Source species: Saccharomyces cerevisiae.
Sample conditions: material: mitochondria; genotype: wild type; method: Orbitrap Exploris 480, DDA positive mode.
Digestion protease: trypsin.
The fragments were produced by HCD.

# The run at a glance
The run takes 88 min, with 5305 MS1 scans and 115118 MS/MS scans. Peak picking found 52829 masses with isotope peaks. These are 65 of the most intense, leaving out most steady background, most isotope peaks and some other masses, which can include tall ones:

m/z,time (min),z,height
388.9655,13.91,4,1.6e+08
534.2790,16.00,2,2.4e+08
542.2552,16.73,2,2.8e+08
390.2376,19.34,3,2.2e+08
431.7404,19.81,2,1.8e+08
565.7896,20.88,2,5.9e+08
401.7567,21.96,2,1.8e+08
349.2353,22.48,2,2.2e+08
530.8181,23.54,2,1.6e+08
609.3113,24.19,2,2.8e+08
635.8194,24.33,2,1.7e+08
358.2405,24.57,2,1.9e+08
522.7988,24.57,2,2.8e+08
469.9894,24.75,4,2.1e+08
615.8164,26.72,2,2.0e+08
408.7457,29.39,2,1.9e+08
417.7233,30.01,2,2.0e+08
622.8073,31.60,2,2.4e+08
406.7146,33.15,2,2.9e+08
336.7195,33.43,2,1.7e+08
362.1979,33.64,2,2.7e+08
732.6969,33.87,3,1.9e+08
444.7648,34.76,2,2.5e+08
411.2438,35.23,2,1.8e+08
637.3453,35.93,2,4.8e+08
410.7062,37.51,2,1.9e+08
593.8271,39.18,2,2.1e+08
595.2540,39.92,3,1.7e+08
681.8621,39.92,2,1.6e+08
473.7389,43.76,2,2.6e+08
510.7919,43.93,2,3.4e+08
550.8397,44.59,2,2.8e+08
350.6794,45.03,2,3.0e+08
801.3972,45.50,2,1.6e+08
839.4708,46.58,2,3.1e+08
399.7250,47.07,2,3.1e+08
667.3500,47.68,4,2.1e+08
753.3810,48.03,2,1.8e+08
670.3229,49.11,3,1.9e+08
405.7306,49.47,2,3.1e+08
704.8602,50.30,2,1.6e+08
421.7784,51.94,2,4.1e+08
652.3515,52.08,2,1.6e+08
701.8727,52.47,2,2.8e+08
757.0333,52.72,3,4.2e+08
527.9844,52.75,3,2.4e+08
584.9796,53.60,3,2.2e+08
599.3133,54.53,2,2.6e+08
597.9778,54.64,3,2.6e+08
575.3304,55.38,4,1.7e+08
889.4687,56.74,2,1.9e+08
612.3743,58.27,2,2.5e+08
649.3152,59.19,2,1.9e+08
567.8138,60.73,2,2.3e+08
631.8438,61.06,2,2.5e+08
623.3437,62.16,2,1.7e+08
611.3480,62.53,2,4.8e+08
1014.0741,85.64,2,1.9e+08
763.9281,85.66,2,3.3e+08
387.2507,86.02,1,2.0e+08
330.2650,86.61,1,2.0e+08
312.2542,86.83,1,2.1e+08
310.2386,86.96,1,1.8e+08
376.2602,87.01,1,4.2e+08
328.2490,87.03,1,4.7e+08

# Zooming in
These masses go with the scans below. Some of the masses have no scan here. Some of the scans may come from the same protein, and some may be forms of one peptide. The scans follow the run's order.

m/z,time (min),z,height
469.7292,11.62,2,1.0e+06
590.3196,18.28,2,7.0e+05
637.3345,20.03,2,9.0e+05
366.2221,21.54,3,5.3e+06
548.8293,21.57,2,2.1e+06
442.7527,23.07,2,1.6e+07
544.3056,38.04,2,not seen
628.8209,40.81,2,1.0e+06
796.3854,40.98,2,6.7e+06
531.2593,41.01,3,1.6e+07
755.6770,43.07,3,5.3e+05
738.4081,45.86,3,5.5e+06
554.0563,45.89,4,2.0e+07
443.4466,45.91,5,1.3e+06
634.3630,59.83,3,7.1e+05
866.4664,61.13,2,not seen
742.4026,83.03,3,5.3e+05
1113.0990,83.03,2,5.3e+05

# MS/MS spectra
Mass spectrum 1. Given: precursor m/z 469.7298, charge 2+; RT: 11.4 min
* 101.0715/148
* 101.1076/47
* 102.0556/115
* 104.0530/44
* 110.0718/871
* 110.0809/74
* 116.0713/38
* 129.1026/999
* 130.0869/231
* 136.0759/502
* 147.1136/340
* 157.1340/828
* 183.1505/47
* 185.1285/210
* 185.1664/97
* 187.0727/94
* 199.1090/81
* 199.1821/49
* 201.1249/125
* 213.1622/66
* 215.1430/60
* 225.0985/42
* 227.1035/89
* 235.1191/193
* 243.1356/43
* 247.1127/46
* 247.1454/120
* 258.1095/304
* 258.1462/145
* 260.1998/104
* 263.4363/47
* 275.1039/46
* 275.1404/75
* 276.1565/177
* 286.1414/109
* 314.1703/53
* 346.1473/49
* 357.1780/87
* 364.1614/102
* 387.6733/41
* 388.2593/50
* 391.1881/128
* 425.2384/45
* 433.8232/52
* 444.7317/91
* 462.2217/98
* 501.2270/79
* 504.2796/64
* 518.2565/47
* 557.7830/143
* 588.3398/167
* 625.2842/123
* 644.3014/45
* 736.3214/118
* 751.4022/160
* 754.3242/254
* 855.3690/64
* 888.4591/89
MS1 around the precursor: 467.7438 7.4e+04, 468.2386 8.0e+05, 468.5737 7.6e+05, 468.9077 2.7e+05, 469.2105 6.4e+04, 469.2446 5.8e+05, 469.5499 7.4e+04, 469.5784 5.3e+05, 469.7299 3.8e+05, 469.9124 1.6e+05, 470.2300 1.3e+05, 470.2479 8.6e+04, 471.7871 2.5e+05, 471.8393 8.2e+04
Assignments: y1 +K (147.1136); y2 +E (276.1565); y3 +D (391.1881); y4 +A (462.2217); y5 +Y (625.2842); y6 +E (754.3242); b2 +AI (185.1285); b3 +E (314.1703); y1-H2O (129.1026); y1-NH3 (130.0869); y2-H2O (258.1462); y6-H2O (736.3214); a2 (157.1340); K immonium (101.1076); E immonium (102.0556); Y immonium (136.0759)
Potential peptides:
- AIEYADEK	firm

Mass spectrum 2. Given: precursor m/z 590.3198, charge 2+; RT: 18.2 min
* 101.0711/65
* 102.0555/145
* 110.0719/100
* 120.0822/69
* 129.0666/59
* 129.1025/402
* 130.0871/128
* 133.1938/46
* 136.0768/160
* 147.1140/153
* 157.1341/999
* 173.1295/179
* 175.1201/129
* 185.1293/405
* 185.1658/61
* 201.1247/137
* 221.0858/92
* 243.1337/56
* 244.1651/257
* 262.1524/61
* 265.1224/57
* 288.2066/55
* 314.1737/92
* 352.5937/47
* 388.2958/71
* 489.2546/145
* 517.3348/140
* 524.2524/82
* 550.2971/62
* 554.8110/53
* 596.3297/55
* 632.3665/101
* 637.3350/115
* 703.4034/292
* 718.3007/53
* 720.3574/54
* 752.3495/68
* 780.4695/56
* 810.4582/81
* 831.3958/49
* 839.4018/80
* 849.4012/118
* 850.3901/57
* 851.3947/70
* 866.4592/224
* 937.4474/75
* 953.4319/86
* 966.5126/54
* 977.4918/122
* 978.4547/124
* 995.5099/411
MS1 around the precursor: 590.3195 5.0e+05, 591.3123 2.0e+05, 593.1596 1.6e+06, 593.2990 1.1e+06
Compared with scan 1, this peptide measures about 241.18 Da heavier. The peaks in common include that scan's b2, b3 and y1. Moved by the same mass: scan 1's y2 to 517.3348 (y4 here), y3 to 632.3665 (y5 here), y4 to 703.4034 (y6 here), y5 to 866.4592 (y7 here), y6 to 995.5099 (y8 here).
Assignments: y1 +K (147.1140); y3 +KL (388.2958); y4 +E (517.3348); y5 +D (632.3665); y6 +A (703.4034); y7 +Y (866.4592); y8 +E (995.5099); b2 +AI (185.1293); b3 +E (314.1737); y1-H2O (129.1025); y1-NH3 (130.0871); y8-H2O (977.4918); y8-H2O(2+) (489.2546); a2 (157.1341); internal IE (243.1337); E immonium (102.0555); Y immonium (136.0768)
Potential peptides:
- AIEYADEKLK	firm

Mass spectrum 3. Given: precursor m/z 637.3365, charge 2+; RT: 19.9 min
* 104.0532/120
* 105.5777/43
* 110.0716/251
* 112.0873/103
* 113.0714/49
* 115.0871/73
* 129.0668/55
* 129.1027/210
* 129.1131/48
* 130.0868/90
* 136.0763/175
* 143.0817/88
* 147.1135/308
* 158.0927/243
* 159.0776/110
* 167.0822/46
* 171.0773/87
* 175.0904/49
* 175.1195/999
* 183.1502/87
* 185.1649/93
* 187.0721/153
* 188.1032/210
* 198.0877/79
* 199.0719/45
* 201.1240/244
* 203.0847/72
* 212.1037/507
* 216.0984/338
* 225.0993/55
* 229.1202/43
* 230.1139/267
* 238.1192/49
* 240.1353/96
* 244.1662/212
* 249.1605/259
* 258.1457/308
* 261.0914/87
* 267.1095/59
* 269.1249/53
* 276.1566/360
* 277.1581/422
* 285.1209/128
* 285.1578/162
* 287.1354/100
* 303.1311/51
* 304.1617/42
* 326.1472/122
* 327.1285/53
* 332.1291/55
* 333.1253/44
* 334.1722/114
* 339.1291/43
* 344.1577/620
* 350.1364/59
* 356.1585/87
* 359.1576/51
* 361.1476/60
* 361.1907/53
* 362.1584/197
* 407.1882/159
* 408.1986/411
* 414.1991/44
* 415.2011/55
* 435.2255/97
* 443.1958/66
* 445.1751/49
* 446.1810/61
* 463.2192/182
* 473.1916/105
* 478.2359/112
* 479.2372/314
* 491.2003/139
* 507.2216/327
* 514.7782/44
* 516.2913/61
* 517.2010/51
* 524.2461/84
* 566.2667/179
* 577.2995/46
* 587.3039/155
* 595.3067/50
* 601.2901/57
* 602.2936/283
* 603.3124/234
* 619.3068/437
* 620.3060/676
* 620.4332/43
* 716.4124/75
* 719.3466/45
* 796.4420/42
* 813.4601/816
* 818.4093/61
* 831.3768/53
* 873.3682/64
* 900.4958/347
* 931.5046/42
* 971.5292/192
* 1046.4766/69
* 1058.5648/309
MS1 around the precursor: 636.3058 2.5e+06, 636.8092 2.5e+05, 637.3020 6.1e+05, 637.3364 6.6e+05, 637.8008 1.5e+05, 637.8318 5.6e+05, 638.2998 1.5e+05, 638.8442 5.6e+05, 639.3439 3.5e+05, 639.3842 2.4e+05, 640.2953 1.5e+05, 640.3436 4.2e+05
Assignments: y1 +R (175.1195); y5 (516.2913); y7 +IS (716.4124); y8 +P (813.4601); y9 +S (900.4958); y10 +A (971.5292); y11 +S (1058.5648); b2 +NT (216.0984); b3 +S (303.1311); y1-NH3 (158.0927); b2-H2O (198.0877); b2-NH3 (199.0719); b3-H2O (285.1209); b4-H2O (356.1585); a2 (188.1032); internal ISG-H2O (240.1353); internal ISG (258.1457); internal GNL (285.1578); R-NH3 immonium (112.0873); R immonium (129.1131)
Potential peptides:
- NTSASPISGGNLR	good

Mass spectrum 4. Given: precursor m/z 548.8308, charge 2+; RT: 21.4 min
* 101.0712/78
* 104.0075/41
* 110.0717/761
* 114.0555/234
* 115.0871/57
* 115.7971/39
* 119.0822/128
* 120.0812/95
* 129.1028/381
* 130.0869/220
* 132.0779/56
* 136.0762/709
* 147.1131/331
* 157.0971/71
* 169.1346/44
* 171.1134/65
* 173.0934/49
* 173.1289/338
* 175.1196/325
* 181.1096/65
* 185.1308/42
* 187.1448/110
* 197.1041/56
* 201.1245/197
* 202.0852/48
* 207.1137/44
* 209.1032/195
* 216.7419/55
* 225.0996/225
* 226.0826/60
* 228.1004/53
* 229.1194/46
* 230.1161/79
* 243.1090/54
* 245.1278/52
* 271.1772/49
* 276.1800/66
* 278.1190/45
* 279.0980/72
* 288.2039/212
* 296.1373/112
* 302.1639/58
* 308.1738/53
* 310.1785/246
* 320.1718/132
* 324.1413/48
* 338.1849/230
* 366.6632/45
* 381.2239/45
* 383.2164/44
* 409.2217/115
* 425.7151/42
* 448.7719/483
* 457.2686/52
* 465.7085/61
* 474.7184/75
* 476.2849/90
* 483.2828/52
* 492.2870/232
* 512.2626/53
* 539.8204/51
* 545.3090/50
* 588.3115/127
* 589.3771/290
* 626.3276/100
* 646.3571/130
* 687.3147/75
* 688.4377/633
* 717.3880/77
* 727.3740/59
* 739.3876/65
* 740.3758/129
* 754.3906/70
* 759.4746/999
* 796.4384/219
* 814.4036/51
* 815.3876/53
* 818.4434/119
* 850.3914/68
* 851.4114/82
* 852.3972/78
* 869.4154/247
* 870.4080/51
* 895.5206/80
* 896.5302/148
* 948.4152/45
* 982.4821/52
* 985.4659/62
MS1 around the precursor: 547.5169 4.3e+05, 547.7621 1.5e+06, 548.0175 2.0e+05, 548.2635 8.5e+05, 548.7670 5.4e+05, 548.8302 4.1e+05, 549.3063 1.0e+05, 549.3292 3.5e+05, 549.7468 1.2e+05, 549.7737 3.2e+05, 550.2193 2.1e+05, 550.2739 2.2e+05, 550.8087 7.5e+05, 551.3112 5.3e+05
Assignments: y1 +R (175.1196); y2 +I (288.2039); y4 +ST (476.2849); y6 +VL (688.4377); y7 +A (759.4746); y8 +H (896.5302); y8(2+) (448.7719); y9(2+) +S (492.2870); b2 +IS (201.1245); b3 +H (338.1849); b4 +A (409.2217); y2-NH3 (271.1772); y9-H2O(2+) (483.2828); b3-H2O (320.1718); a2 (173.1289); a4 (381.2239); precursor-H2O(2+) (539.8204); internal AV (171.1134); internal HA-CO (181.1096); internal SH-CO (197.1041); internal HA (209.1032); internal SH (225.0996); internal SHA (296.1373); internal HAV (308.1738); H immonium (110.0717)
Potential peptides:
- ISHAVLSTIR	firm

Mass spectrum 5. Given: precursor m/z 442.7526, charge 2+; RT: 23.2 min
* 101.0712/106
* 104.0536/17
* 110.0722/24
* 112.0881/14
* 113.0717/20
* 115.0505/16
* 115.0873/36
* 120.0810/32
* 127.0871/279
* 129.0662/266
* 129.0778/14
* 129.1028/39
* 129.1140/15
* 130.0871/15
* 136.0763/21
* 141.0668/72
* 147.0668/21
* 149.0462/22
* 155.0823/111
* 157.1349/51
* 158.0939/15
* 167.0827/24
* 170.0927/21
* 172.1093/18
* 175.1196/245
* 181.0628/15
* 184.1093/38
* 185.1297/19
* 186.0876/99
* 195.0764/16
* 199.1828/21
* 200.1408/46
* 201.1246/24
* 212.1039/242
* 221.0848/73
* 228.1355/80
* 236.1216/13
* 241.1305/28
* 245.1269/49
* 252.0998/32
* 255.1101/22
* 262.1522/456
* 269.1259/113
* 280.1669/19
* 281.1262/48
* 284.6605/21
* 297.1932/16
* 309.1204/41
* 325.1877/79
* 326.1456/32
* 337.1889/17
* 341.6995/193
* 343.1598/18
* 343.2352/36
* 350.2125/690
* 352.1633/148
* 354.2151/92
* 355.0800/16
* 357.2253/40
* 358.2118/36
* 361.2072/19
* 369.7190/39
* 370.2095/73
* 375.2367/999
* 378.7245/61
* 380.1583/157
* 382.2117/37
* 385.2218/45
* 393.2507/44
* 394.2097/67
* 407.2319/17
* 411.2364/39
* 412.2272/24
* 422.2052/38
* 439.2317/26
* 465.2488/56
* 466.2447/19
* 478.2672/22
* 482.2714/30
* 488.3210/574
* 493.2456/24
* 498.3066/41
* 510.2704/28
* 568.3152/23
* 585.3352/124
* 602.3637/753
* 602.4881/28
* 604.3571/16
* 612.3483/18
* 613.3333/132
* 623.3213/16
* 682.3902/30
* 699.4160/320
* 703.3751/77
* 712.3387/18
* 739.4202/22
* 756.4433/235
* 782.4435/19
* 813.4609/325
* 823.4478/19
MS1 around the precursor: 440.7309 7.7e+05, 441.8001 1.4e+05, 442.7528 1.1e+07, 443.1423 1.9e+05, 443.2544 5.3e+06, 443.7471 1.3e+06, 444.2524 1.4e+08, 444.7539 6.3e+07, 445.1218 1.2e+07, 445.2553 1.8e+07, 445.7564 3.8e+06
Assignments: y1 +R (175.1196); y2 +S (262.1522); y3 +L (375.2367); y4 +I (488.3210); y5 +N (602.3637); y6 +P (699.4160); y6(2+) (350.2125); y7 +G (756.4433); y7(2+) (378.7245); y8 +G (813.4609); y8(2+) (407.2319); b2 +AG (129.0662); b3 +G (186.0876); b6 +PNI (510.2704); y2-NH3 (245.1269); y3-H2O (357.2253); y3-NH3 (358.2118); y5-NH3 (585.3352); y6-NH3 (682.3902); y6-NH3(2+) (341.6995); y7-H2O(2+) (369.7190); y7-NH3(2+) (370.2095); b5-NH3 (380.1583); b6-NH3 (493.2456); a2 (101.0712); a3 (158.0939); a6 (482.2714); internal GG (115.0505); internal GP-CO (127.0871); internal GP (155.0823); internal PN-CO (184.1093); internal NI-CO (200.1408); internal LS (201.1246); internal PN (212.1039); internal NI (228.1355); internal GPN (269.1259); internal PNI (325.1877); internal GGPN (326.1456); internal GPNI (382.2117); R-NH3 immonium (112.0881); R immonium (129.1140)
Potential peptides:
- AGGPNILSR	firm

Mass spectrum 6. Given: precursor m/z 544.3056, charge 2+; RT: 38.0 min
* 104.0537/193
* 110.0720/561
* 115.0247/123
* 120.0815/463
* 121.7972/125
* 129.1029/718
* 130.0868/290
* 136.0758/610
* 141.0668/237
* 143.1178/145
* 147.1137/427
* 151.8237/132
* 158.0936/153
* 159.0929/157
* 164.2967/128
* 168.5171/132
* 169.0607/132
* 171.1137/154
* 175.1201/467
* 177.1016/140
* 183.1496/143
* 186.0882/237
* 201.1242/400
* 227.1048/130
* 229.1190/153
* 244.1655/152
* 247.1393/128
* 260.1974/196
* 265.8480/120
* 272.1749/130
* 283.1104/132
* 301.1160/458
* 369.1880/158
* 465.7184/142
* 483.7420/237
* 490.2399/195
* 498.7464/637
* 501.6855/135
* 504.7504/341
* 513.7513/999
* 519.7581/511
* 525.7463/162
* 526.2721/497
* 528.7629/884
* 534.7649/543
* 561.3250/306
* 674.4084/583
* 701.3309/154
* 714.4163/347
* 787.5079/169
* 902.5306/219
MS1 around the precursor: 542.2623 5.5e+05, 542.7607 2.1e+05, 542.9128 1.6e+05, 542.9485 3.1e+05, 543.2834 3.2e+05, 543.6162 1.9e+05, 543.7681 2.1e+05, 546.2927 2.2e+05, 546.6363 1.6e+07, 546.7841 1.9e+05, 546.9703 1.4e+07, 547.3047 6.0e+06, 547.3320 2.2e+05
Assignments: y1 +K (147.1137); y5 (561.3250); y6 +I (674.4084); y7 +I (787.5079); y8 +D (902.5306); b2 +AN (186.0882); b3 +D (301.1160); y1-H2O (129.1029); y1-NH3 (130.0868); b2-NH3 (169.0607); b3-H2O (283.1104); a2 (158.0936)
Potential peptides:
- ANDIIIDSVK	firm

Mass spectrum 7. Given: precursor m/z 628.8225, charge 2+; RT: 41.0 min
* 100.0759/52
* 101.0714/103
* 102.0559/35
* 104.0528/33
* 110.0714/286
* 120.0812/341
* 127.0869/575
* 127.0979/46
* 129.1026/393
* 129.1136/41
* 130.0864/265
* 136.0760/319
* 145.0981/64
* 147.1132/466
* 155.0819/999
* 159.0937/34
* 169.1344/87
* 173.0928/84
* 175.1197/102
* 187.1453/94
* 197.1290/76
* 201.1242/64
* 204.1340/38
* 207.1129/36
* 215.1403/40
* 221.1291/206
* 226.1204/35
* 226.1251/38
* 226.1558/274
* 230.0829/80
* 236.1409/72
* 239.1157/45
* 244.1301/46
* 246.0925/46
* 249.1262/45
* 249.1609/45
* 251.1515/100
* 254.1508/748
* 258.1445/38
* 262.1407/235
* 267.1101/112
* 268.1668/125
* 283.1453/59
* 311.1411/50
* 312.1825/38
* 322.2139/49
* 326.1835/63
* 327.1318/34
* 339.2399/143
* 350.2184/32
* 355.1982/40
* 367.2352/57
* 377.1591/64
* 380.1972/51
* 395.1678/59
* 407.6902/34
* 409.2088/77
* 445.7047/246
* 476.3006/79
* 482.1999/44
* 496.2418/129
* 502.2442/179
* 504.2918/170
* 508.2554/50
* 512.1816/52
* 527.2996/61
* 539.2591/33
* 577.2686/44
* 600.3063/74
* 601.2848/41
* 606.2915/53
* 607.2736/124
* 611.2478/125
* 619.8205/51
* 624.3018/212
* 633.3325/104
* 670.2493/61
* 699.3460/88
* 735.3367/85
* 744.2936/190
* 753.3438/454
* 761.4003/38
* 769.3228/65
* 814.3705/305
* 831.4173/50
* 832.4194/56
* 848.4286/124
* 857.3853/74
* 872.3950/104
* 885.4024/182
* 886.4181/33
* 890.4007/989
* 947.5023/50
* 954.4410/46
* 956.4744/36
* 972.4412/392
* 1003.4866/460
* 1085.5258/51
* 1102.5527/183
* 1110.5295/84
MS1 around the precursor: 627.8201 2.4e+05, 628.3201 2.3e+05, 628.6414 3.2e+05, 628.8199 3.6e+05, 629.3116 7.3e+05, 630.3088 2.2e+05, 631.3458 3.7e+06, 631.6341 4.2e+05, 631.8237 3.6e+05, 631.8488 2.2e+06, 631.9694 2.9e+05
Assignments: y1 +K (147.1132); y2 +D (262.1407); y3 +F (409.2088); y4 +S (496.2418); y5 +Q (624.3018); y6 +E (753.3438); y7 +H (890.4007); y7(2+) (445.7047); y8 +I (1003.4866); y8(2+) (502.2442); y9 +V (1102.5527); y10(2+) +P (600.3063); b2 +GP (155.0819); b3 +V (254.1508); b4 +I (367.2352); b5 +H (504.2918); b6 +E (633.3325); b7 +Q (761.4003); b8 +S (848.4286); b10 +FD (1110.5295); y1-H2O (129.1026); y1-NH3 (130.0864); y2-H2O (244.1301); y5-H2O (606.2915); y5-NH3 (607.2736); y6-H2O (735.3367); y7-H2O (872.3950); y9-NH3 (1085.5258); b3-H2O (236.1409); a2 (127.0869); a3 (226.1558); a4 (339.2399); a5 (476.3006); internal PV-CO (169.1344); internal PV (197.1290); internal HE-CO (239.1157); internal IH (251.1515); internal HE (267.1101); internal VIH (350.2184); internal HEQ-H2O (377.1591); internal HEQ (395.1678); internal HEQS (482.1999); internal IHEQ (508.2554); Q immonium (101.0714); E immonium (102.0559); H immonium (110.0714); F immonium (120.0812)
Potential peptides:
- GPVIHEQSFDK	firm

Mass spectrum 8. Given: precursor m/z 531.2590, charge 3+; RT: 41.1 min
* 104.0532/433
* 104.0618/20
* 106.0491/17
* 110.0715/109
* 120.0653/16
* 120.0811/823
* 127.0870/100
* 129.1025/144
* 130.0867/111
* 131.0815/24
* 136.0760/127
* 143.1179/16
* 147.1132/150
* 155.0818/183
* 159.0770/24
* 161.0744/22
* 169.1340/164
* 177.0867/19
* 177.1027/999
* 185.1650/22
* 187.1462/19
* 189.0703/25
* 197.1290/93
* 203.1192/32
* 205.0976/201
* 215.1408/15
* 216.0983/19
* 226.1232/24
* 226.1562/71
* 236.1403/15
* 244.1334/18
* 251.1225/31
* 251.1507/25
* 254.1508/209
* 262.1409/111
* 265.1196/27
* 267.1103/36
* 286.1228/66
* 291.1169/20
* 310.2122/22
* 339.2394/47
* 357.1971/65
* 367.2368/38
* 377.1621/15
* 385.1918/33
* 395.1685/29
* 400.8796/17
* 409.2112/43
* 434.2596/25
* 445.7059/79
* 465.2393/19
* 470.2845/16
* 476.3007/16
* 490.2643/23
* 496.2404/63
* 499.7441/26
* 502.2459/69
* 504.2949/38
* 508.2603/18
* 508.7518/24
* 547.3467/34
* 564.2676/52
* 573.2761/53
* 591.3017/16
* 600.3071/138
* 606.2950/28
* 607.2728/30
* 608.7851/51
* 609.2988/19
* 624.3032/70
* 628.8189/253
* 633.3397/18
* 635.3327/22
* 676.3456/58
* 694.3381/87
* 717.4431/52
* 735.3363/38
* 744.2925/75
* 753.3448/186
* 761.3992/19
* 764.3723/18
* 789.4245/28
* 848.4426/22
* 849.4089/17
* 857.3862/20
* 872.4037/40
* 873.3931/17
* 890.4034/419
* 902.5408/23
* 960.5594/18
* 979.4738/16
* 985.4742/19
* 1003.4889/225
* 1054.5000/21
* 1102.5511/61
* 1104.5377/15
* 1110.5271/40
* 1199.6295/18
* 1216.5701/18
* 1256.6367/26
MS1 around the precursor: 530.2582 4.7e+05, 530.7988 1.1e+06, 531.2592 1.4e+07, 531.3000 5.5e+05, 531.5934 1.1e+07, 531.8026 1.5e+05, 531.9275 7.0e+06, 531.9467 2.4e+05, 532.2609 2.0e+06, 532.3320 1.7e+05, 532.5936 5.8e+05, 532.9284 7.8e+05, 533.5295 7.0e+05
Compared with scan 7, the neutral mass is about 335.12 Da heavier. The peaks in common include scan 7's y5, y6, y7, y7(2+), y8, y8(2+), y9 and y10(2+).
Assignments: y1 +K (147.1132); y2 +D (262.1409); y3 +F (409.2112); y4 +S (496.2404); y5 +Q (624.3032); y6 +E (753.3448); y7 +H (890.4034); y7(2+) (445.7059); y8 +I (1003.4889); y8(2+) (502.2459); y9 +V (1102.5511); y10(2+) +P (600.3071); y11 +G (1256.6367); y11(2+) (628.8189); y12(2+) +M (694.3381); b2 +GF (205.0976); y1-H2O (129.1025); y1-NH3 (130.0867); y2-H2O (244.1334); y5-H2O (606.2950); y5-NH3 (607.2728); y6-H2O (735.3363); y8-H2O (985.4742); y10-H2O(2+) (591.3017); a2 (177.1027); internal GP-CO (127.0870); internal GP (155.0818); internal MG-CO (161.0744); internal PV-CO (169.1340); internal MG (189.0703); internal PV (197.1290); internal QS (216.0983); internal IH (251.1507); internal GPV (254.1508); internal HE (267.1103); internal MGP (286.1228); internal PVI (310.2122); internal GPVI (367.2368); internal MGPV (385.1918); internal HEQ (395.1685); M immonium (104.0532); H immonium (110.0715); F immonium (120.0811)
Potential peptides:
- GFMGPVIHEQSFDK	firm

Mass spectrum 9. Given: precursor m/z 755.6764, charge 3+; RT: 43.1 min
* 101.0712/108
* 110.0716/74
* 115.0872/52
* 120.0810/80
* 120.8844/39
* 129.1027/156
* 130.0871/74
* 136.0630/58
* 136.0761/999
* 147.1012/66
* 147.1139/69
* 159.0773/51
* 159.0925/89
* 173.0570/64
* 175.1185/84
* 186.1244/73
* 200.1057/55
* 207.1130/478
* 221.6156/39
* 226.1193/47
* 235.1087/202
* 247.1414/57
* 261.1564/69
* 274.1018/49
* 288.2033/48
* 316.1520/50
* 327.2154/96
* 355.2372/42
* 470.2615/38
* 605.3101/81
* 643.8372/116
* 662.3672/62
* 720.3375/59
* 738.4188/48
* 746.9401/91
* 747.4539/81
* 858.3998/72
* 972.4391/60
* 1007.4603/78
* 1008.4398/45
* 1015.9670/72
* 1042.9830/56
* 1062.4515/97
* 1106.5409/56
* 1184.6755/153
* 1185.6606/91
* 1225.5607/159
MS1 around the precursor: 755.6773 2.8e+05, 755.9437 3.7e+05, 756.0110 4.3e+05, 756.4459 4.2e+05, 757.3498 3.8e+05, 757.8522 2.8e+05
Assignments: y1 +K (147.1139); y2 +N (261.1564); y5 +GTW (605.3101); y6 +D (720.3375); y11 (1225.5607); y15(2+) (858.3998); y17(2+) +DL (972.4391); y18(2+) +S (1015.9670); b2 +YA (235.1087); y1-H2O (129.1027); y1-NH3 (130.0871); y18-NH3(2+) (1007.4603); y19-NH3(2+) (1042.9830); a2 (207.1130); internal AS (159.0773); internal DG (173.0570); internal AQ (200.1057); internal QP (226.1193); internal SDL (316.1520); Q immonium (101.0712); Y immonium (136.0761); W immonium (159.0925)
Potential peptides:
- YASDLYAQQPVESADGTWNK plus a sodium ion in place of a proton (+21.982 Da), site not determined	tentative

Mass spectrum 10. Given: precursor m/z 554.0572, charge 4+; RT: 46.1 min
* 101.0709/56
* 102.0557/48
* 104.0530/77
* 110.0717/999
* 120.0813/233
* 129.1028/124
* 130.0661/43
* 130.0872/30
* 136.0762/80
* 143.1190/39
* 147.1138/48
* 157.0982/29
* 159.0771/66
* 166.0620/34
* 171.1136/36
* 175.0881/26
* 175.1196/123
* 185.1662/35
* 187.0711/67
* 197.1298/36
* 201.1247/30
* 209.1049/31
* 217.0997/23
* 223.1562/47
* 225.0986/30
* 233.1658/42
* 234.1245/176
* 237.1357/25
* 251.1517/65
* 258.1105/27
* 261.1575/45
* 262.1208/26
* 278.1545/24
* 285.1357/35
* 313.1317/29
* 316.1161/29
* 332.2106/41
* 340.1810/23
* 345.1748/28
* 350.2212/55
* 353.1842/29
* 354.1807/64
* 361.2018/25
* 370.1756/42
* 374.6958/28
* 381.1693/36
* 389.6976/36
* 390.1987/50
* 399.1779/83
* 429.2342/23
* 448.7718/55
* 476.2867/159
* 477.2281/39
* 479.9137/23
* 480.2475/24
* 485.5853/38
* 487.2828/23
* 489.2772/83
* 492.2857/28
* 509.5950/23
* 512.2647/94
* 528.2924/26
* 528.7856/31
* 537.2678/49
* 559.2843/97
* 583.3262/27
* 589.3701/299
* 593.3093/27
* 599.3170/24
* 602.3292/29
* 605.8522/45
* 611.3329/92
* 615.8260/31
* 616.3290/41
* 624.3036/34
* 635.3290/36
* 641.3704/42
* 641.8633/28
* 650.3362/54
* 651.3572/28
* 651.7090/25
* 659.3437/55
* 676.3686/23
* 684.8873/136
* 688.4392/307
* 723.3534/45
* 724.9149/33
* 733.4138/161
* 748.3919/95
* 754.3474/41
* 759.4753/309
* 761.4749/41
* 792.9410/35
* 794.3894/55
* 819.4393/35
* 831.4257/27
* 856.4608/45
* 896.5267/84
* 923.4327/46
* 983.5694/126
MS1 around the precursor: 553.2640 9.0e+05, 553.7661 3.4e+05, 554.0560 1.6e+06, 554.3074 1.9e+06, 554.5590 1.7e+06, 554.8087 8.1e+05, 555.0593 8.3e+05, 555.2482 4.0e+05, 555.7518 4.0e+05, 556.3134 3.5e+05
Compared with scan 4, this peptide measures about 1116.55 Da heavier. Shared peaks include scan 4's y1, y4, y6, y7, y8, y8(2+) and y9(2+).
Assignments: y1 +R (175.1196); y4 +STI (476.2867); y5 +L (589.3701); y6 +V (688.4392); y7 +A (759.4753); y8 +H (896.5267); y8(2+) (448.7718); y9 +S (983.5694); y9(2+) (492.2857); y11(2+) +NI (605.8522); y12(2+) +A (641.3704); y13(2+) +S (684.8873); y14(2+) +P (733.4138); y14(3+) (489.2772); b2 +NF (262.1208); b3 +H (399.1779); b4 +L (512.2647); b5 +V (611.3329); b6 +H (748.3919); b6(2+) (374.6958); b10(2+) (559.2843); b11(2+) +I (615.8260); b12(2+) +S (659.3437); b13(3+) +H (485.5853); y13-NH3(2+) (676.3686); y15-H2O(2+) (792.9410); b3-H2O (381.1693); b12-H2O(2+) (650.3362); a2 (234.1245); internal AV-CO (143.1190); internal SA (159.0771); internal AV (171.1136); internal IS (201.1247); internal HA (209.1049); internal HL-CO (223.1562); internal SH (225.0986); internal VH (237.1357); internal HL (251.1517); internal FH (285.1357); internal HLV (350.2212); internal PSAN (370.1756); internal HLVH (487.2828); H immonium (110.0717); F immonium (120.0813); b11(2+) isotope (616.3290)
Potential peptides:
- NFHLVHPSANISHAVLSTIR	firm

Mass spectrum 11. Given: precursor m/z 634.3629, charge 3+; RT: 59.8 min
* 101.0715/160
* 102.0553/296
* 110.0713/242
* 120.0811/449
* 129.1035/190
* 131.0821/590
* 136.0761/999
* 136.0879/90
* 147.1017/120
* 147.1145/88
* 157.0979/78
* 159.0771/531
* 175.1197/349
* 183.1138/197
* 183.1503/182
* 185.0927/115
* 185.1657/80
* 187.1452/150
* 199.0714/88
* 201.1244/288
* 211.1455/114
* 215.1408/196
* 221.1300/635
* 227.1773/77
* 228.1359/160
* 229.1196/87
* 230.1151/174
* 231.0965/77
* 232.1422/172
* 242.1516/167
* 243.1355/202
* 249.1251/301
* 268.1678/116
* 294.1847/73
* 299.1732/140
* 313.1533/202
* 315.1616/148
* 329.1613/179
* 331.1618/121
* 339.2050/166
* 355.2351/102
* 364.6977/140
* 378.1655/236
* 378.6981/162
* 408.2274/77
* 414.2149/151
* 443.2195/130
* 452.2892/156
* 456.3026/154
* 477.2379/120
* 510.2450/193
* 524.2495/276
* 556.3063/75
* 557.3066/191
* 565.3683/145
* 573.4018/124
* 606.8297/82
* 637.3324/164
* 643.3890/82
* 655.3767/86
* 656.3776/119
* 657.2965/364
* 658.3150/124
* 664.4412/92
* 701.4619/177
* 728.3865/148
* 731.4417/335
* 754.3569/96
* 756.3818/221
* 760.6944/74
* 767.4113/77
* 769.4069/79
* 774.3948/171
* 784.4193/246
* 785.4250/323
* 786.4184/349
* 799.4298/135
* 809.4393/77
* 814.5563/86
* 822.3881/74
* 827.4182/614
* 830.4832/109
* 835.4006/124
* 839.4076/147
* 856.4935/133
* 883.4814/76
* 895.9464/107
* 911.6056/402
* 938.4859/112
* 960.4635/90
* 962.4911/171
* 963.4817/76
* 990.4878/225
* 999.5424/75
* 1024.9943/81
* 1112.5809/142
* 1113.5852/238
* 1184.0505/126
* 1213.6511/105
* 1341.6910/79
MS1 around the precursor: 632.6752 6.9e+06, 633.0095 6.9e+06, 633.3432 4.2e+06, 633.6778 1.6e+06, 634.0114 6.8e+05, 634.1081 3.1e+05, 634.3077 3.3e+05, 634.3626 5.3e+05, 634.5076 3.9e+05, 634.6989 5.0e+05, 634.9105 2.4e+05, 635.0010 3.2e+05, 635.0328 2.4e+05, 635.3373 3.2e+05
Assignments: y1 +K (147.1145); y5 (573.4018); y6 +Q (701.4619); y7 +I (814.5563); y8 +P (911.6056); y8(2+) (456.3026); b4 (510.2450); b5(2+) +F (329.1613); b6 +V (756.3818); b6(2+) (378.6981); b7 +A (827.4182); b7(2+) (414.2149); b8 +Y (990.4878); y1-H2O (129.1035); b13-NH3(2+) (769.4069); a6 (728.3865); a7 (799.4298); a8 (962.4911); internal PIQ (339.2050); internal IQL (355.2351); internal PIQL (452.2892); internal PIQLLV (664.4412); Q immonium (101.0715); E immonium (102.0553); H immonium (110.0713); F immonium (120.0811); Y immonium (136.0761)
Potential peptides:
- RHSEFVAYPIQLLVTK	firm

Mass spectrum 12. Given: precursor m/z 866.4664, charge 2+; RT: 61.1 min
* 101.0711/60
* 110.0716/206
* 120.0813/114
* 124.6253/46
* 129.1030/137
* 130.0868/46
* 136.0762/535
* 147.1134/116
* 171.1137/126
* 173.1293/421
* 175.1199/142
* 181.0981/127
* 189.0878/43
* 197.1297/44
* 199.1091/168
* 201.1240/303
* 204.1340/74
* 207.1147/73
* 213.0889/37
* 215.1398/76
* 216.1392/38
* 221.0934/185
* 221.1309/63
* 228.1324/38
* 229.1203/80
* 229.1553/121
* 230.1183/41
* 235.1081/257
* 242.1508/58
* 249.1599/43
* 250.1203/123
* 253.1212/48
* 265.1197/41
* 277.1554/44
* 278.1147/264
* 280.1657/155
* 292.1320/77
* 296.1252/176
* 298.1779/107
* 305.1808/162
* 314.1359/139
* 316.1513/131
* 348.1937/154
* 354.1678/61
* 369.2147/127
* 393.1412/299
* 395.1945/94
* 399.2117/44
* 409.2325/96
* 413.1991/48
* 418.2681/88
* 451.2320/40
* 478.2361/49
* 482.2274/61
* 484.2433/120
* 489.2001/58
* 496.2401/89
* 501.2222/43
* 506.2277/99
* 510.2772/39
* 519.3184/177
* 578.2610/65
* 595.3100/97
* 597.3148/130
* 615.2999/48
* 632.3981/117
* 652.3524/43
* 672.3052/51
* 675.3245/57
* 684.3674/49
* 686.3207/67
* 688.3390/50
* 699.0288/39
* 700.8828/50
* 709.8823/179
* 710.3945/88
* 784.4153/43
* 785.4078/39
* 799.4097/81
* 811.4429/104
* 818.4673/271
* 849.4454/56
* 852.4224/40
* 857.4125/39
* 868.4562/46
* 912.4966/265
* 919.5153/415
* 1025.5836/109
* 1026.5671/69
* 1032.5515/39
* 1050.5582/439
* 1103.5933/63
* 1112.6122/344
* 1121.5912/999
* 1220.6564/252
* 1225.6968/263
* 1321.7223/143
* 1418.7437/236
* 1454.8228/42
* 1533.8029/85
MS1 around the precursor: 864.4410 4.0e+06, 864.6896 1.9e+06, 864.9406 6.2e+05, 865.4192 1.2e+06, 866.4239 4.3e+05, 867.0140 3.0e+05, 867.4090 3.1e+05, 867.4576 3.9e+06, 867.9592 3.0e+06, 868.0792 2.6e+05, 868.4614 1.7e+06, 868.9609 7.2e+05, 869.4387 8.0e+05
Assignments: y1 +R (175.1199); y3 +PH (409.2325); y4 +T (510.2772); y5 +S (597.3148); y6 +I (710.3945); y7 +T (811.4429); y8 +T (912.4966); y9 +L (1025.5836); y10 +S (1112.6122); y11 +L (1225.6968); b2 +NY (278.1147); b3 +D (393.1412); b4 +I (506.2277); b4-NH3 (489.2001); b6-H2O (688.3390); a2 (250.1203); H immonium (110.0716); Y immonium (136.0762)
Potential peptides:
- NYDILSLTTISTPHR as its M+1 isotope	firm

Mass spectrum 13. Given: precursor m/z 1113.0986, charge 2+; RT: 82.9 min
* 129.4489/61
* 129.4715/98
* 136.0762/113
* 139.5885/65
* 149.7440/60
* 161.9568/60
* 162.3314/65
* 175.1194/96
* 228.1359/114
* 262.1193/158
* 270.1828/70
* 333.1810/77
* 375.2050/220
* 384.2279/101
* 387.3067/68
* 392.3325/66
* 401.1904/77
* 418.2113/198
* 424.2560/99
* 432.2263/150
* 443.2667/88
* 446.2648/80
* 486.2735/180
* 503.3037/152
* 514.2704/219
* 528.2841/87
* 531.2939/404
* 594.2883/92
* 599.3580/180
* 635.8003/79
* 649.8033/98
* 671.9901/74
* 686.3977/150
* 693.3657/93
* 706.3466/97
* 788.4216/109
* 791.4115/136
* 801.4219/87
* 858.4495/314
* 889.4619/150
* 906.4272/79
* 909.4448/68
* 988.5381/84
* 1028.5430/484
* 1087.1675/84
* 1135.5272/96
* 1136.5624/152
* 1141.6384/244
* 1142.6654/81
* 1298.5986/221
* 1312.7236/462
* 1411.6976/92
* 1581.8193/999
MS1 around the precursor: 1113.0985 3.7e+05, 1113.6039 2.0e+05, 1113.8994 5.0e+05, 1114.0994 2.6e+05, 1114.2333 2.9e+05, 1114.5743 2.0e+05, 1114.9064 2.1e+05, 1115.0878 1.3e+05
Assignments: y3 +ADK (333.1810); y4 +L (446.2648); y7 +DQV (788.4216); y8 +T (889.4619); y9 +V (988.5381); y12 +PVQ (1312.7236); y15 +PGD (1581.8193); y15(2+) (791.4115); b3 +GVI (270.1828); b4 +N (384.2279); b5 +F (531.2939); b5-NH3 (514.2704); a5 (503.3037); internal INF (375.2050); internal PVQV (424.2560); internal PGDPVQ (594.2883)
Potential peptides:
- GVINFIPGDPVQVTDQVLADK	firm

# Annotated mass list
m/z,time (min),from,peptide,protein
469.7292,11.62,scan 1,AIEYADEK,PUT2
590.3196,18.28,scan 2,AIEYADEKLK,PUT2
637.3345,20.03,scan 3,NTSASPISGGNLR,PUT2
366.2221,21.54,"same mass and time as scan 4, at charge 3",ISHAVLSTIR,PUT2
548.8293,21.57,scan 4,ISHAVLSTIR,PUT2
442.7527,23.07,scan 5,AGGPNILSR,PUT2
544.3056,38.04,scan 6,ANDIIIDSVK,TGL2
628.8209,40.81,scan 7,GPVIHEQSFDK,PUT2
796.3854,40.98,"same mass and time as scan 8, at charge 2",GFMGPVIHEQSFDK,PUT2
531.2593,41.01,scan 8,GFMGPVIHEQSFDK,PUT2
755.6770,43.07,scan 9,"YASDLYAQQPVESADGTWNK, carrying a sodium ion in place of a proton (+21.982 Da) at an undetermined site (only a guess)","PUT2, if the peptide is right"
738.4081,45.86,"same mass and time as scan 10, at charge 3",NFHLVHPSANISHAVLSTIR,PUT2
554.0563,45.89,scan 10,NFHLVHPSANISHAVLSTIR,PUT2
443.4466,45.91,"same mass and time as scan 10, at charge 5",NFHLVHPSANISHAVLSTIR,PUT2
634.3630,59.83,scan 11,RHSEFVAYPIQLLVTK,HSC82
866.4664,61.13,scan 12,NYDILSLTTISTPHR as its M+1 isotope,TGL2
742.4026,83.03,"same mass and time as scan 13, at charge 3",GVINFIPGDPVQVTDQVLADK,PUT2
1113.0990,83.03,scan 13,GVINFIPGDPVQVTDQVLADK,PUT2

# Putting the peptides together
- Scans 1, 2, 3, 4, 5, 7, 8, 10 and 13: 9 peptides of Delta-1-pyrroline-5-carboxylate dehydrogenase, mitochondrial (PUT2, P07275). These scans cover residues 258-278, 322-341, 384-410, 500-509 and 543-551 of its 575 residues. Scan 9 may belong here too.
- Scans 6 and 12: 2 peptides of Triacylglycerol lipase 2 (TGL2, P54857). These scans cover residues 7-16 and 161-175 of its 326 residues.